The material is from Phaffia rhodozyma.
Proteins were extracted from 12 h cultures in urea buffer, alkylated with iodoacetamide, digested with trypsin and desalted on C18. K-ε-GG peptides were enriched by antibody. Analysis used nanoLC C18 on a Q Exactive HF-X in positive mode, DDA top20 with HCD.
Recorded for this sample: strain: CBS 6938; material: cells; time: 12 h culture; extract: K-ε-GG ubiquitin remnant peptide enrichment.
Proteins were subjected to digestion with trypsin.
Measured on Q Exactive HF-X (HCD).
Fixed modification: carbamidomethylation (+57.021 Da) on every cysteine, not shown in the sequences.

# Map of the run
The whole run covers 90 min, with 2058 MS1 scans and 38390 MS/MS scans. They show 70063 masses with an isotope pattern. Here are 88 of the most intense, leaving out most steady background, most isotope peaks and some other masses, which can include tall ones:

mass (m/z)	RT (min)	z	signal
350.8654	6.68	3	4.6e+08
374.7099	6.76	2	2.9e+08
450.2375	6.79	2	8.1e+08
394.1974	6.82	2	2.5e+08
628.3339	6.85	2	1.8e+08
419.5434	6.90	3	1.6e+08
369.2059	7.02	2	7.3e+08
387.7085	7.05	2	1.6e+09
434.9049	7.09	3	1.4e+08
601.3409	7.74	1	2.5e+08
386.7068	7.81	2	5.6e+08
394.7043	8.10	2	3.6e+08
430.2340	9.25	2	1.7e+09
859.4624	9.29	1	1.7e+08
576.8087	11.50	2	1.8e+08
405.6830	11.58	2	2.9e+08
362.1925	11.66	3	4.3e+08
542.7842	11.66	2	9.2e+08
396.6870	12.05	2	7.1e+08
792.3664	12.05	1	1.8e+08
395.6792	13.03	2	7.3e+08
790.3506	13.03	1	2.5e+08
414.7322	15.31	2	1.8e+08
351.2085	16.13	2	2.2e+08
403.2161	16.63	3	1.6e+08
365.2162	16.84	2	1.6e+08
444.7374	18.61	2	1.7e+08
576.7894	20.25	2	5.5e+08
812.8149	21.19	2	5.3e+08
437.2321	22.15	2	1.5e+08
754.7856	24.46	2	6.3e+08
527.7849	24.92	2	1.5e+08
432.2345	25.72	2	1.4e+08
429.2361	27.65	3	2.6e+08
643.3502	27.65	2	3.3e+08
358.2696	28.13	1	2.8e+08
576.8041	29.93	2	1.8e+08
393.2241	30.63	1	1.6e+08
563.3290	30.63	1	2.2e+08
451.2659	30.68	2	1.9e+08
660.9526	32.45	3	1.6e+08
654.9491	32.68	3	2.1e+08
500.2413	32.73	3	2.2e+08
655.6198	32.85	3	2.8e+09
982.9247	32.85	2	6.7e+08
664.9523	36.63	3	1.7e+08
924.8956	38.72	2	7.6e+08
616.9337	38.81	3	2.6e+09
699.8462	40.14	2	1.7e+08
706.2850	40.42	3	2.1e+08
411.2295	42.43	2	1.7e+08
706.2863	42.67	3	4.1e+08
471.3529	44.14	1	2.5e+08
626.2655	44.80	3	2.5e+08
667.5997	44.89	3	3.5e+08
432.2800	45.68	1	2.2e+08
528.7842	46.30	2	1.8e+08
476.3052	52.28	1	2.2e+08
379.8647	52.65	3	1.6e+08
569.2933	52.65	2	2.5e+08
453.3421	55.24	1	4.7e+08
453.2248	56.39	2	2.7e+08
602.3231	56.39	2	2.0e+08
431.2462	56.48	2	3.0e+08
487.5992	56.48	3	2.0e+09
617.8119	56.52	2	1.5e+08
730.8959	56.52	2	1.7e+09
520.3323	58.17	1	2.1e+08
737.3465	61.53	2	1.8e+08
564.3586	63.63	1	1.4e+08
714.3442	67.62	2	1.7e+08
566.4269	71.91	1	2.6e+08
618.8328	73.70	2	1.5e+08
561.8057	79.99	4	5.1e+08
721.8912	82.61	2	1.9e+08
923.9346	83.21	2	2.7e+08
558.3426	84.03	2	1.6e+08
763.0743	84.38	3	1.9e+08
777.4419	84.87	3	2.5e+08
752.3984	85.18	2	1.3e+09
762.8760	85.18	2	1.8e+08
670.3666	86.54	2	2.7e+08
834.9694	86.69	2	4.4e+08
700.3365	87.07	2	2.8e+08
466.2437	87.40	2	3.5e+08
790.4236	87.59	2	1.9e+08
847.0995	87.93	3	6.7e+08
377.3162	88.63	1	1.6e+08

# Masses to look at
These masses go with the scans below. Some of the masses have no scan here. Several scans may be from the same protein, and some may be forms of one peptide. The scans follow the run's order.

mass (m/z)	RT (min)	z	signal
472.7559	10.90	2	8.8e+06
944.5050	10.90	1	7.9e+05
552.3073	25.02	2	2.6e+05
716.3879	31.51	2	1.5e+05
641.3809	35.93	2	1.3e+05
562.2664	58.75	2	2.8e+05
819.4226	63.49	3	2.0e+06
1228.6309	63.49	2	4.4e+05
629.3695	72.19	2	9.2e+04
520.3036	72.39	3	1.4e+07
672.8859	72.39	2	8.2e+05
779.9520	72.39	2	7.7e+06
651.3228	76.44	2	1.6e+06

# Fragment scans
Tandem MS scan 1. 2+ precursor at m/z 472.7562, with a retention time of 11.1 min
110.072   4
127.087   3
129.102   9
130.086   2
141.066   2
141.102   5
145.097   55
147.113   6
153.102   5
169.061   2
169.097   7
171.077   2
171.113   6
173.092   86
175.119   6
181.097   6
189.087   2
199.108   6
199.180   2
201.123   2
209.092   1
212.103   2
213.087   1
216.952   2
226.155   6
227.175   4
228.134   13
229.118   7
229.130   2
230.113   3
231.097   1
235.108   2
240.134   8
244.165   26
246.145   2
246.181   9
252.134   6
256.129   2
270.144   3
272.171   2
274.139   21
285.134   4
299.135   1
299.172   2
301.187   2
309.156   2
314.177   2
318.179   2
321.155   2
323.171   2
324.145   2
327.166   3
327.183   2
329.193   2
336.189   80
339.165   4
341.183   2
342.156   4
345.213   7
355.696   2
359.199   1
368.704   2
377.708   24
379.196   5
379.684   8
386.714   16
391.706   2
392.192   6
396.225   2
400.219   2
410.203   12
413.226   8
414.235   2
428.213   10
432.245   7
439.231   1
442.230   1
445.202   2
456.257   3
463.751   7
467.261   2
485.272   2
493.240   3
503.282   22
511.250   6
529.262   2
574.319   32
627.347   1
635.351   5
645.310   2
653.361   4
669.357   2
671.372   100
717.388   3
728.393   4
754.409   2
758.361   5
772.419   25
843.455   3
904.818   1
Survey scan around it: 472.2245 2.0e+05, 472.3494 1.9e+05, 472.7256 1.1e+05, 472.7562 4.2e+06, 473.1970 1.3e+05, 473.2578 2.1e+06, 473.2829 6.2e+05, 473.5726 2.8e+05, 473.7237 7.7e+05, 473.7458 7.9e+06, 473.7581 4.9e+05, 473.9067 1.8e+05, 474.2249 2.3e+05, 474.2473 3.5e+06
Peak labels:
147.113 → y1 +K
244.165 → y2 +P
345.213 → y3 +T
432.245 → y4 +S
503.282 → y5 +A
574.319 → y6 +A
671.372 → y7 +P
336.189 → y7^2+
772.419 → y8 +T
386.714 → y8^2+
843.455 → y9 +A
173.092 → b2 +TA
274.139 → b3 +T
442.230 → b5 +PA
129.102 → y1-H2O
130.086 → y1-NH3
226.155 → y2-H2O
414.235 → y4-H2O
485.272 → y5-H2O
653.361 → y7-H2O
327.183 → y7-H2O^2+
754.409 → y8-H2O
377.708 → y8-H2O^2+
413.226 → y9-H2O^2+
256.129 → b3-H2O
145.097 → a2
246.145 → a3
463.751 → p-H2O^2+
141.102 → int PA-CO
169.097 → int PA
171.077 → int ST-H2O
171.113 → int TP-CO
181.097 → int TP-H2O
189.087 → int ST
199.108 → int TP
212.103 → int AAS-H2O
230.113 → int AAS
240.134 → int PAA
252.134 → int ATP-H2O
270.144 → int ATP
327.166 → int PAAS
341.183 → int ATPA
428.213 → int PAAST
Matches:
1. TATPAASTPK (0.99)

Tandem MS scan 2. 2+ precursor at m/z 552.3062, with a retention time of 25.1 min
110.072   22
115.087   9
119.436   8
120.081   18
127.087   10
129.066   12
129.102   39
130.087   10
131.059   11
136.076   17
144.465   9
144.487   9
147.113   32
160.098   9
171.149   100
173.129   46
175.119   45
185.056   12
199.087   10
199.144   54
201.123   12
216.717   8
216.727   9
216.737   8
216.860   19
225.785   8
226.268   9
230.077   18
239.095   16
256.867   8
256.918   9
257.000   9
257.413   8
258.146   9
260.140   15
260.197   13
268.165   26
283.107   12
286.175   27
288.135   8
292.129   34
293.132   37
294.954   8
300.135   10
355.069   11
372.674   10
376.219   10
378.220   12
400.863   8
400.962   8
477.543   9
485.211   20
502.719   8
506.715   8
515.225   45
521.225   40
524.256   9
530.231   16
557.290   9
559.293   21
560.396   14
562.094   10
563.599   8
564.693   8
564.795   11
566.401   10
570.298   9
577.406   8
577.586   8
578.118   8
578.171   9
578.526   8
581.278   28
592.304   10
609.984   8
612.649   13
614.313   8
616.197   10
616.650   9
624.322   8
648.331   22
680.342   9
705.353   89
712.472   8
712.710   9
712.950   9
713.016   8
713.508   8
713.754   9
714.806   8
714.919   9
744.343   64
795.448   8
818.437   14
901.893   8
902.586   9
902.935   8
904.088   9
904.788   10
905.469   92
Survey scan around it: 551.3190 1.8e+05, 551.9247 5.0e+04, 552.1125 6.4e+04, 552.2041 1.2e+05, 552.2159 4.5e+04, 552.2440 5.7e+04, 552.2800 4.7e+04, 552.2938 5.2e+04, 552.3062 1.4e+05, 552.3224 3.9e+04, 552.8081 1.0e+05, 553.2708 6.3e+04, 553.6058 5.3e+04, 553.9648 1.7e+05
Peak labels:
147.113 → y1 +K
376.219 → y4 +AAS
648.331 → y8
705.353 → y9 +G
818.437 → y10 +L
905.469 → y11 +S
199.144 → b2 +VV
286.175 → b3 +S
129.102 → y1-H2O
130.087 → y1-NH3
268.165 → b3-H2O
171.149 → a2
258.146 → int SLG
Matches:
1. VVSLGGGSAAASK (0.99)

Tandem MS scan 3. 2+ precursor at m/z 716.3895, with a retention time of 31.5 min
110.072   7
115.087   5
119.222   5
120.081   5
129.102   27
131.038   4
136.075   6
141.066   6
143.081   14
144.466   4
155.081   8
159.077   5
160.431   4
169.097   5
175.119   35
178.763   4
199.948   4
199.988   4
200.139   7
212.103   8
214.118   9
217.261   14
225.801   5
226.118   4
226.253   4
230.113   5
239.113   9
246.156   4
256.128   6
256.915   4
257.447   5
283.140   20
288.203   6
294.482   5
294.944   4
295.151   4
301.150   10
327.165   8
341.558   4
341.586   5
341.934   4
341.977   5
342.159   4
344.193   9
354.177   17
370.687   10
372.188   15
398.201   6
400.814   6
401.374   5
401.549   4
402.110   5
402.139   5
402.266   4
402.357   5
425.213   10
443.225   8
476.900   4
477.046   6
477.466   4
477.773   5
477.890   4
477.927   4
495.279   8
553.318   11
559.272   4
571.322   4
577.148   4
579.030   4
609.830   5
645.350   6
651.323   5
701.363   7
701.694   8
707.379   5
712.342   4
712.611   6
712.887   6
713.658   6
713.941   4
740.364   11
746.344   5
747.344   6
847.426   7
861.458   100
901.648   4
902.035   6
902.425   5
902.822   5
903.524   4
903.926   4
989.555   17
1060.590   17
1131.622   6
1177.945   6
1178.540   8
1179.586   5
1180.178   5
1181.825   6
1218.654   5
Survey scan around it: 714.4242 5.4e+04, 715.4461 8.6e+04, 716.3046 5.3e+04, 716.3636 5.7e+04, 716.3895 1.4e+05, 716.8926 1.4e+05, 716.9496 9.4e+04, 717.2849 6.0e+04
Peak labels:
175.119 → y1 +R
651.323 → y5
861.458 → y7 +PI
989.555 → y8 +K
495.279 → y8^2+
1060.590 → y9 +A
1131.622 → y10 +A
1218.654 → y11 +S
609.830 → y11^2+
645.350 → y12^2+ +A
143.081 → b2 +AA
214.118 → b3 +A
301.150 → b4 +S
372.188 → b5 +A
443.225 → b6 +A
571.322 → b7 +K
283.140 → b4-H2O
354.177 → b5-H2O
425.213 → b6-H2O
115.087 → a2
344.193 → a5
707.379 → p-H2O^2+
141.066 → int AS-H2O
159.077 → int AS
200.139 → int AK
212.103 → int AAS-H2O
230.113 → int AAS
120.081 → imm(F)
Matches:
1. AAASAAKPINNFTR (0.99)

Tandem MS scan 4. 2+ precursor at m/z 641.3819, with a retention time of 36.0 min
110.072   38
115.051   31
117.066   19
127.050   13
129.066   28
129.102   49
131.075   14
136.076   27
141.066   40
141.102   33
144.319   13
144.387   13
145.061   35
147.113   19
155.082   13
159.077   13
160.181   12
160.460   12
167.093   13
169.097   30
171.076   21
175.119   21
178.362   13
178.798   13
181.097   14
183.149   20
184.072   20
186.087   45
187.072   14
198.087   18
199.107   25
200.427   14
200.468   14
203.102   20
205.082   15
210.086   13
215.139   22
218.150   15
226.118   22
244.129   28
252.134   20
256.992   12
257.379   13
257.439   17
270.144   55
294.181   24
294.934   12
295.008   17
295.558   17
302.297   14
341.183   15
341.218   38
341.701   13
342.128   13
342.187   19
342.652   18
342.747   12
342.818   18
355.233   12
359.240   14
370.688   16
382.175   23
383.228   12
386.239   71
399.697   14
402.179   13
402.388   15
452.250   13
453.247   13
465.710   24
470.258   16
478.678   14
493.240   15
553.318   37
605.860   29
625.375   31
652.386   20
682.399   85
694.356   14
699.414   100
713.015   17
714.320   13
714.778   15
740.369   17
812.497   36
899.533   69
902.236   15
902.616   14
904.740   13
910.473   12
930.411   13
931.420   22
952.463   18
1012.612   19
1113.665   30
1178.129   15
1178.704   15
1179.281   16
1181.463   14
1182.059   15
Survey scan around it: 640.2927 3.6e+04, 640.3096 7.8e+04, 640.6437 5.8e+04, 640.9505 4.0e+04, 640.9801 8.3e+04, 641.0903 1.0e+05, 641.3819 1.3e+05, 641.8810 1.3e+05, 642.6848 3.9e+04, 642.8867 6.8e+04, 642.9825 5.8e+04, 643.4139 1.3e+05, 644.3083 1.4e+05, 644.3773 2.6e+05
Peak labels:
147.113 → y1 +K
218.150 → y2 +A
386.239 → y4 +PA
699.414 → y8
812.497 → y9 +L
899.533 → y10 +S
1012.612 → y11 +L
1113.665 → y12 +T
605.860 → y13^2+ +P
169.097 → b2 +AP
270.144 → b3 +T
383.228 → b4 +L
470.258 → b5 +S
129.102 → y1-H2O
341.701 → y8-NH3^2+
252.134 → b3-H2O
452.250 → b5-H2O
141.102 → a2
355.233 → a4
186.087 → int GGA
Matches:
1. APTLSLGGAKPAAK (0.99)

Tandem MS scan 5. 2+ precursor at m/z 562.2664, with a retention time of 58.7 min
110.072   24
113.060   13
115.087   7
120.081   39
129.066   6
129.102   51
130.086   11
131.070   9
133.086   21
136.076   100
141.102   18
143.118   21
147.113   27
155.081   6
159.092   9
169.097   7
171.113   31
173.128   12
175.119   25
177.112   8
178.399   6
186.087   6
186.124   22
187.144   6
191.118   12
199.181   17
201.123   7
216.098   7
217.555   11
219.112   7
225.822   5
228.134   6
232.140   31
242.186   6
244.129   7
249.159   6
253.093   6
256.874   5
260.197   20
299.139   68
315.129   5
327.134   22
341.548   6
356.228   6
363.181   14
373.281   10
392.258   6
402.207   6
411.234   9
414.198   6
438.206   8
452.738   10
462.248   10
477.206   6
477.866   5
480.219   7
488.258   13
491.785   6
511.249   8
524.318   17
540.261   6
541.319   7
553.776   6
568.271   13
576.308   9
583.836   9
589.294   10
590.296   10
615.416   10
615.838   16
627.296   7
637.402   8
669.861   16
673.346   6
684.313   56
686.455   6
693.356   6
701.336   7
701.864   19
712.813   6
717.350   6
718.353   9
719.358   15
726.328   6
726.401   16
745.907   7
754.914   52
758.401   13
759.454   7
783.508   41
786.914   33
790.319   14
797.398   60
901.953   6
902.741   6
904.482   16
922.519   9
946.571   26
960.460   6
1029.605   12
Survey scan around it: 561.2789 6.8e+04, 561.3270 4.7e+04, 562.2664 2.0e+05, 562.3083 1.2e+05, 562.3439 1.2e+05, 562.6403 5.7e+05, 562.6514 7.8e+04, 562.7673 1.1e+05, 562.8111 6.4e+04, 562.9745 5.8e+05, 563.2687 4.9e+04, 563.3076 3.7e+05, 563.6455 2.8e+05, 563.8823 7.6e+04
Peak labels:
175.119 → y1 +R
540.261 → y4 +AMY
627.296 → y5 +S
684.313 → y6 +G
797.398 → y7 +I
960.460 → y8 +Y
327.134 → b2 +YY
299.139 → a2
216.098 → int GSA
136.076 → imm(Y)
Matches:
1. YYIGSAMYR (0.99)

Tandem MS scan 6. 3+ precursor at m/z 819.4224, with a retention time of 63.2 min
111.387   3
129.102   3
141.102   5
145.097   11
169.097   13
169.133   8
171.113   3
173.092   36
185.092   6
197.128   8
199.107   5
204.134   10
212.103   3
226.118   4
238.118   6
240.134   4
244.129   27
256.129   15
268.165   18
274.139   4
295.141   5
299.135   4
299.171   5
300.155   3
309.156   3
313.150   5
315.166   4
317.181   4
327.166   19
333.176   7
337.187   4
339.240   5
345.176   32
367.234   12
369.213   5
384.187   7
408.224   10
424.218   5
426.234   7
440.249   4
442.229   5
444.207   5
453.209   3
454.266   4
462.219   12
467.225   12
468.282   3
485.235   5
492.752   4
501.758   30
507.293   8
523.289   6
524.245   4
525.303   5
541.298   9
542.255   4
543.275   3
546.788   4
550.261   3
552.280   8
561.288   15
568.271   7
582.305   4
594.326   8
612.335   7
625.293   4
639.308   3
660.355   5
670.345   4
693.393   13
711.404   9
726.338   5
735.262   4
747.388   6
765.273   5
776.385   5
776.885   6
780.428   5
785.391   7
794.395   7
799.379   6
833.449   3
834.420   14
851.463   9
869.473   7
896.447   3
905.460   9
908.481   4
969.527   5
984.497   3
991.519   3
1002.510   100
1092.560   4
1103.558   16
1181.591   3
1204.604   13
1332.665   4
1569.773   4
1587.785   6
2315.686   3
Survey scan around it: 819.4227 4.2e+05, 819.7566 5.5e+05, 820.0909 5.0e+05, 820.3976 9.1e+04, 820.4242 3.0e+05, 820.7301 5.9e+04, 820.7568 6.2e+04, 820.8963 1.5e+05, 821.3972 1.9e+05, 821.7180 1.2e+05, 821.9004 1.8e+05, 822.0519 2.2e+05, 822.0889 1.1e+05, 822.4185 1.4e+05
Peak labels:
204.134 → y2 +GK
333.176 → y3 +E
462.219 → y4 +E
561.288 → y5 +V
660.355 → y6 +V
747.388 → y7 +S
834.420 → y8 +S
905.460 → y9 +A
1002.510 → y10 +P
501.758 → y10^2+
1103.558 → y11 +T
552.280 → y11^2+
1204.604 → y12 +T
1332.665 → y14 +GA
1587.785 → y17 +PAS
794.395 → y17^2+
173.092 → b2 +TA
244.129 → b3 +A
345.176 → b4 +T
442.229 → b5 +P
541.298 → b6 +V
612.335 → b7 +A
711.404 → b8 +V
869.473 → b10 +SA
129.102 → y1-H2O
315.166 → y3-H2O
444.207 → y4-H2O
543.275 → y5-H2O
984.497 → y10-H2O
492.752 → y10-H2O^2+
1569.773 → y17-H2O
785.391 → y17-H2O^2+
226.118 → b3-H2O
327.166 → b4-H2O
424.218 → b5-H2O
523.289 → b6-H2O
594.326 → b7-H2O
693.393 → b8-H2O
780.428 → b9-H2O
851.463 → b10-H2O
145.097 → a2
317.181 → a4
141.102 → int AP-CO
169.097 → int AP
169.133 → int PV-CO
171.113 → int VA
197.128 → int PV
199.107 → int TP
238.118 → int SAP-H2O
240.134 → int APA
256.129 → int SAP
268.165 → int PVA
274.139 → int ATT
300.155 → int TTP
313.150 → int PASG
367.234 → int PVAV
369.213 → int ATPV
384.187 → int PASGA
454.266 → int PVAVS
485.235 → int PASGAT
525.303 → int PVAVSA
Matches:
1. TAATPVAVSAPASGATTPASSVVEEGK (0.99)

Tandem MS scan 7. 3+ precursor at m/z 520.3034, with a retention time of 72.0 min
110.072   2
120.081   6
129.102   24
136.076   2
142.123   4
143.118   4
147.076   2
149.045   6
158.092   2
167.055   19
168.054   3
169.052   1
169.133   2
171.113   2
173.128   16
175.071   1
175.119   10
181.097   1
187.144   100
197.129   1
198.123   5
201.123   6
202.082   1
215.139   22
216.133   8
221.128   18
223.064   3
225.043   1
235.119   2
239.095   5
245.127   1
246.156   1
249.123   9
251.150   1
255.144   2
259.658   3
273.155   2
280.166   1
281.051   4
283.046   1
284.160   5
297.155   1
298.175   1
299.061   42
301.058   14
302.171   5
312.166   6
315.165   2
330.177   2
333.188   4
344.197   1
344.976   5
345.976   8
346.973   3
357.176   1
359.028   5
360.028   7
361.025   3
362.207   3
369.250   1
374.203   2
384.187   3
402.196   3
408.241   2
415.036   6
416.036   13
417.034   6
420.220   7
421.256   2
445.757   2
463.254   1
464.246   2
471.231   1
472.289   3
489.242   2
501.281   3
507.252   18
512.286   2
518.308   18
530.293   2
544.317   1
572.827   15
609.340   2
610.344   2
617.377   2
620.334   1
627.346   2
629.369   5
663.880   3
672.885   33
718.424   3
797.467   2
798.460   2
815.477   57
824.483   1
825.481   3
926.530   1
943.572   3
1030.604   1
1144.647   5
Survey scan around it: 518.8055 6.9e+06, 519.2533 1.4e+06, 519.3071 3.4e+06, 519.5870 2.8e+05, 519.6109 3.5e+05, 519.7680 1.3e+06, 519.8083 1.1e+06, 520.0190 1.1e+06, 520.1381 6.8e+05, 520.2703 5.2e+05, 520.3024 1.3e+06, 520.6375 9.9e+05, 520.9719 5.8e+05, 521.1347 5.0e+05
Peak labels:
175.119 → y1 +R
421.256 → y3 +FV
518.308 → y4 +P
259.658 → y4^2+
617.377 → y5 +V
718.424 → y6 +T
815.477 → y7 +P
408.241 → y7^2+
943.572 → y8 +K
472.289 → y8^2+
1030.604 → y9 +S
544.317 → y10^2+ +G
1144.647 → y11 +G
572.827 → y11^2+
629.369 → y12^2+ +L
672.885 → y13^2+ +S
215.139 → b2 +TI
302.171 → b3 +S
158.092 → y1-NH3
501.281 → y4-NH3
797.467 → y7-H2O
663.880 → y13-H2O^2+
197.129 → b2-H2O
284.160 → b3-H2O
463.254 → b10-NH3^2+
187.144 → a2
143.118 → int LG-CO
171.113 → int LG
173.128 → int IS-CO
198.123 → int SK-H2O
201.123 → int IS
202.082 → int GGS
216.133 → int SK
245.127 → int PF
255.144 → int GSK-H2O
273.155 → int GSK
280.166 → int PTV-H2O
298.175 → int PTV
315.165 → int SLGG
330.177 → int GGSK
344.197 → int VPF
120.081 → imm(F)
Matches:
1. TISLGGSKPTVPFVR (0.99)

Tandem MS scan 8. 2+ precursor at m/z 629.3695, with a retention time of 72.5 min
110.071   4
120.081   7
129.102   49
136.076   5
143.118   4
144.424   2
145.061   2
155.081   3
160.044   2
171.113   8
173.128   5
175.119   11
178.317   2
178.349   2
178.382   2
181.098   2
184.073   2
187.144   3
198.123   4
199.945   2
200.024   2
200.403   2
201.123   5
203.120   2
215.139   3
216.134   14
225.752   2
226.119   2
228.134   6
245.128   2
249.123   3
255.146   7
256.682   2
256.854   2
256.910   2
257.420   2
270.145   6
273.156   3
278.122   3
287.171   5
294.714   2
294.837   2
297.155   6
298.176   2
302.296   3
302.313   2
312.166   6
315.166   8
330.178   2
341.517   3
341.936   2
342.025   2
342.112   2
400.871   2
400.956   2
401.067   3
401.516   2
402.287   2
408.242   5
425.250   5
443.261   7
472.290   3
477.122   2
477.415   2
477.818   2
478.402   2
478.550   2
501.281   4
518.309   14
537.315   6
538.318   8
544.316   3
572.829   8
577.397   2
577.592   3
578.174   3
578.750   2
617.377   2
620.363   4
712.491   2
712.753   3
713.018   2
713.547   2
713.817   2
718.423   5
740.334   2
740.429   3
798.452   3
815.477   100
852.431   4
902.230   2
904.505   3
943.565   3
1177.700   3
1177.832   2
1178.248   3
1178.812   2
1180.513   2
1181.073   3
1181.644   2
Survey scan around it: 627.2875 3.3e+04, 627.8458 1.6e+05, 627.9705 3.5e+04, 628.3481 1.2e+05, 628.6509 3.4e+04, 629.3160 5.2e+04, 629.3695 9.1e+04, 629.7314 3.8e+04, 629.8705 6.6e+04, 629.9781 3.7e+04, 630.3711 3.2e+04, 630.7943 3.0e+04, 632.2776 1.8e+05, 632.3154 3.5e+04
Relative to scan 7, this peptide measures about 301.16 Da lighter. Shared peaks include that scan's y5, y6, y7, y7^2+, y8, y8^2+, y10^2+ and y11^2+.
Peak labels:
175.119 → y1 +R
518.309 → y4 +PFV
617.377 → y5 +V
718.423 → y6 +T
815.477 → y7 +P
408.242 → y7^2+
943.565 → y8 +K
472.290 → y8^2+
544.316 → y10^2+ +GS
572.829 → y11^2+ +G
171.113 → b2 +LG
228.134 → b3 +G
315.166 → b4 +S
443.261 → b5 +K
740.429 → b8 +PTV
501.281 → y4-NH3
798.452 → y7-NH3
297.155 → b4-H2O
425.250 → b5-H2O
143.118 → a2
287.171 → a4
620.363 → p-H2O^2+
145.061 → int GS
173.128 → int TV-CO
198.123 → int SK-H2O
201.123 → int TV
216.134 → int SK
245.128 → int PF
255.146 → int GSK-H2O
273.156 → int GSK
298.176 → int PTV
330.178 → int GGSK
120.081 → imm(F)
Matches:
1. LGGSKPTVPFVR (0.99)

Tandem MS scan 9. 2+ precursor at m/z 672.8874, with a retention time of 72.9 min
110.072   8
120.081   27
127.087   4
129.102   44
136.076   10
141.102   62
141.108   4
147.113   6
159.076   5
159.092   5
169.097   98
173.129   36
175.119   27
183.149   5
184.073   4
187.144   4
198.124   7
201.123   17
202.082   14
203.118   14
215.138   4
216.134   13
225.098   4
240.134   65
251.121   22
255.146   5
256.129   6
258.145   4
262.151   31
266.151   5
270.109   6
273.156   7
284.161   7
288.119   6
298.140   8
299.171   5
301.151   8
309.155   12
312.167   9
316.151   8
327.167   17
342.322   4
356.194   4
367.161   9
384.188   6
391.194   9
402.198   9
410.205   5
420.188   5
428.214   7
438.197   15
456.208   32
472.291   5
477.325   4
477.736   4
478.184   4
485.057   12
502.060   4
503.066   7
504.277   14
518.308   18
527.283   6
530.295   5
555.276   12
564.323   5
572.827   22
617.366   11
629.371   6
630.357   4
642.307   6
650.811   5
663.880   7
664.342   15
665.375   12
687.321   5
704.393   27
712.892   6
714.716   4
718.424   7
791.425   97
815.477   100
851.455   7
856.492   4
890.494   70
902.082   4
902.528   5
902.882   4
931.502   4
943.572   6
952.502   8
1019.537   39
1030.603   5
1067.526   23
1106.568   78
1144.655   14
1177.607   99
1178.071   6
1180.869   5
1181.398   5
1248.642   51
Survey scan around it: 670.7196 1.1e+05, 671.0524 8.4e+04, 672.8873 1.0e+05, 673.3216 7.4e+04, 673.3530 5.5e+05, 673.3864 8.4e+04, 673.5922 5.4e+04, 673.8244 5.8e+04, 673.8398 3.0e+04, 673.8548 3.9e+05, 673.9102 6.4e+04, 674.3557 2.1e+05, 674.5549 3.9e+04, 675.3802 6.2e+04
Compared with scan 8, the neutral mass is about 87.04 Da heavier. Shared peaks include that scan's y1, y4, y6, y7, y8, y8^2+ and y11^2+. Shifted by that mass: that scan's b2 to 258.145 (b3 here), b4 to 402.198 (b5 here), b5 to 530.295 (b6 here).
Peak labels:
175.119 → y1 +R
518.308 → y4 +PFV
718.424 → y6 +TV
815.477 → y7 +P
943.572 → y8 +K
472.291 → y8^2+
1030.603 → y9 +S
1144.655 → y11 +GG
572.827 → y11^2+
629.371 → y12^2+ +L
201.123 → b2 +SL
258.145 → b3 +G
402.198 → b5 +GS
530.295 → b6 +K
240.134 → b3-H2O
384.188 → b5-H2O
173.129 → a2
663.880 → p-H2O^2+
184.073 → int GGS-H2O
202.082 → int GGS
255.146 → int GSK-H2O
273.156 → int GSK
120.081 → imm(F)
Matches:
1. SLGGSKPTVPFVR (0.99)

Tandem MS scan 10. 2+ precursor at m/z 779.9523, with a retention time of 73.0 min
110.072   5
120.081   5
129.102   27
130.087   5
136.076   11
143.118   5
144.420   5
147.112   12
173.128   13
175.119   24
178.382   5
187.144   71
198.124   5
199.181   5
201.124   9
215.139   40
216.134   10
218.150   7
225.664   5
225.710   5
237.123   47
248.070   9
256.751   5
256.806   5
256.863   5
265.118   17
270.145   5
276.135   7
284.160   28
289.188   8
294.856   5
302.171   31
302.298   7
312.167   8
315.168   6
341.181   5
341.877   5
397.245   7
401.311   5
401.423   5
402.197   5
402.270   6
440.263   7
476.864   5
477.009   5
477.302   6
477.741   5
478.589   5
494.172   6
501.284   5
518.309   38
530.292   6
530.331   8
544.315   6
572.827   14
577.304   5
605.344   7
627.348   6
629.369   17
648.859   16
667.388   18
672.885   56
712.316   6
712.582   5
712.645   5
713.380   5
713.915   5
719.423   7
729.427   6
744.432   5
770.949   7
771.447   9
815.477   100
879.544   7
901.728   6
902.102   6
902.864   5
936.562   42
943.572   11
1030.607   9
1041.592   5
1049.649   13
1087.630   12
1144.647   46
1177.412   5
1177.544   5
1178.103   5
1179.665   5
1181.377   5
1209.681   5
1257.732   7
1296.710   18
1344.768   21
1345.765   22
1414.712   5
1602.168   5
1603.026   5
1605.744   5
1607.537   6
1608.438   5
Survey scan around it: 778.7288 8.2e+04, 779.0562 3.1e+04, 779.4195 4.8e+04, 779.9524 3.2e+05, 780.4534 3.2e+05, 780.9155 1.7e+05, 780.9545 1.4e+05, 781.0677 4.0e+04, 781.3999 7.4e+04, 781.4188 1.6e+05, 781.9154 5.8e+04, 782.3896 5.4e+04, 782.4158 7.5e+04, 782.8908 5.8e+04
The same neutral mass as scan 7, at another charge. Recurring here: scan 7's y7, y8, y9, y10^2+, y11, y11^2+, y12^2+ and y13^2+.
Peak labels:
175.119 → y1 +R
518.309 → y4 +PFV
815.477 → y7 +PTV
943.572 → y8 +K
1030.607 → y9 +S
1087.630 → y10 +G
544.315 → y10^2+
1144.647 → y11 +G
572.827 → y11^2+
1257.732 → y12 +L
629.369 → y12^2+
1344.768 → y13 +S
672.885 → y13^2+
729.427 → y14^2+ +I
215.139 → b2 +TI
302.171 → b3 +S
744.432 → b8
1041.592 → b11 +PTV
501.284 → y4-NH3
284.160 → b3-H2O
397.245 → b4-H2O
187.144 → a2
770.949 → p-H2O^2+
173.128 → int IS-CO
198.124 → int SK-H2O
201.124 → int IS
216.134 → int SK
315.168 → int SLGG
120.081 → imm(F)
771.447 → p-H2O^2+ isotope
1345.765 → y13 isotope
Matches:
1. TISLGGSKPTVPFVR (0.99)
Likely also present: TYSCLGVIHQLAAK [z=2] - y1 147.112, y2 218.150, b2 265.118, y3 289.188, y4 402.270, y5 530.331, y6 667.388, y8 879.544, y9 936.562, y10 1049.649, y11 1209.681, y12 1296.710, b13 1414.712

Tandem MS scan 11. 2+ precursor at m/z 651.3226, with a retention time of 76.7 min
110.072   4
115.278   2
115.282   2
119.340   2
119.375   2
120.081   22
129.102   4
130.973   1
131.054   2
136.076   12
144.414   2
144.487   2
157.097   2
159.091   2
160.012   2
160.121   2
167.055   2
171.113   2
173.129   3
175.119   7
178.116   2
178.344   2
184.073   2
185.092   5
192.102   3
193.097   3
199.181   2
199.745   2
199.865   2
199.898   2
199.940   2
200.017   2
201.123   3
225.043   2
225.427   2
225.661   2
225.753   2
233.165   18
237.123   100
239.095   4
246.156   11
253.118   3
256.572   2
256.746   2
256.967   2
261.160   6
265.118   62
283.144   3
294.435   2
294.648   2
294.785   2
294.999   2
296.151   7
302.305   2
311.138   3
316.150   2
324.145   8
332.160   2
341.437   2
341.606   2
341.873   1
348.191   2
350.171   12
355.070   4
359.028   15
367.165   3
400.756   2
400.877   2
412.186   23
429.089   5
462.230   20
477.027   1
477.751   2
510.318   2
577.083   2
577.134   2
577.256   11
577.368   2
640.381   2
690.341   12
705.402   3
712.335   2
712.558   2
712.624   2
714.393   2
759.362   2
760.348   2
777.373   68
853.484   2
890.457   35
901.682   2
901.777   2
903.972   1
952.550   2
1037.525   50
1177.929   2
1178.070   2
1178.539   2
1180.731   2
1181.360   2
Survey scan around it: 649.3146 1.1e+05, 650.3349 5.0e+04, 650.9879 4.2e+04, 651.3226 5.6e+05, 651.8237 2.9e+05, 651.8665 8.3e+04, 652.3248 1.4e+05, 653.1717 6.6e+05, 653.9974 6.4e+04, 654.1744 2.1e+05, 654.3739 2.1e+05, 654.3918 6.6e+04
Peak labels:
175.119 → y1 +R
246.156 → y2 +A
462.230 → y4 +SE
577.256 → y5 +D
690.341 → y6 +L
777.373 → y7 +S
890.457 → y8 +I
1037.525 → y9 +F
265.118 → b2 +TY
412.186 → b3 +F
759.362 → y7-H2O
760.348 → y7-NH3
237.123 → a2
173.129 → int IS-CO
201.123 → int IS
233.165 → int FI-CO
261.160 → int FI
283.144 → int YF-CO
311.138 → int YF
316.150 → int SLD
348.191 → int FIS
120.081 → imm(F)
136.076 → imm(Y)
Matches:
1. TYFISLDSEAR (0.99)

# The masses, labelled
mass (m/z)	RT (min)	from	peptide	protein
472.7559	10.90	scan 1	TATPAASTPK	Eukaryotic peptide chain release factor GTP-binding subunit (A0A0F7SH46)
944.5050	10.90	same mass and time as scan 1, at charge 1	TATPAASTPK	Eukaryotic peptide chain release factor GTP-binding subunit (A0A0F7SH46)
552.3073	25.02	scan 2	VVSLGGGSAAASK	Eukaryotic peptide chain release factor GTP-binding subunit (A0A0F7SH46)
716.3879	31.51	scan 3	AAASAAKPINNFTR	Eukaryotic peptide chain release factor GTP-binding subunit (A0A0F7SH46)
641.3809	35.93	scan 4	APTLSLGGAKPAAK	Eukaryotic peptide chain release factor GTP-binding subunit (A0A0F7SH46)
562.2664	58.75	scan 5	YYIGSAMYR	RNA export factor NXT1 (A0A0F7SHL6)
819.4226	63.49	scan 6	TAATPVAVSAPASGATTPASSVVEEGK	Eukaryotic peptide chain release factor GTP-binding subunit (A0A0F7SH46)
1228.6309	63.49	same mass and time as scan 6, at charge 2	TAATPVAVSAPASGATTPASSVVEEGK	Eukaryotic peptide chain release factor GTP-binding subunit (A0A0F7SH46)
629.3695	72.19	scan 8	LGGSKPTVPFVR	Eukaryotic peptide chain release factor GTP-binding subunit (A0A0F7SH46)
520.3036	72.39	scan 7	TISLGGSKPTVPFVR	Eukaryotic peptide chain release factor GTP-binding subunit (A0A0F7SH46)
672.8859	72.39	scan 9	SLGGSKPTVPFVR	Eukaryotic peptide chain release factor GTP-binding subunit (A0A0F7SH46)
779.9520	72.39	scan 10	TISLGGSKPTVPFVR	Eukaryotic peptide chain release factor GTP-binding subunit (A0A0F7SH46)
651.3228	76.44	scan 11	TYFISLDSEAR	RNA export factor NXT1 (A0A0F7SHL6)

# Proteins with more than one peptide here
- Scans 1, 2, 3, 4, 6, 7, 8, 9 and 10: 8 peptides of Eukaryotic peptide chain release factor GTP-binding subunit (A0A0F7SH46, Phaffia rhodozyma). These scans cover residues 153-167, 177-213 and 220-260 of its 741 residues.
- Scans 5 and 11: 2 peptides of RNA export factor NXT1 (A0A0F7SHL6, Phaffia rhodozyma). These scans cover residues 20-30 and 163-171 of its 174 residues.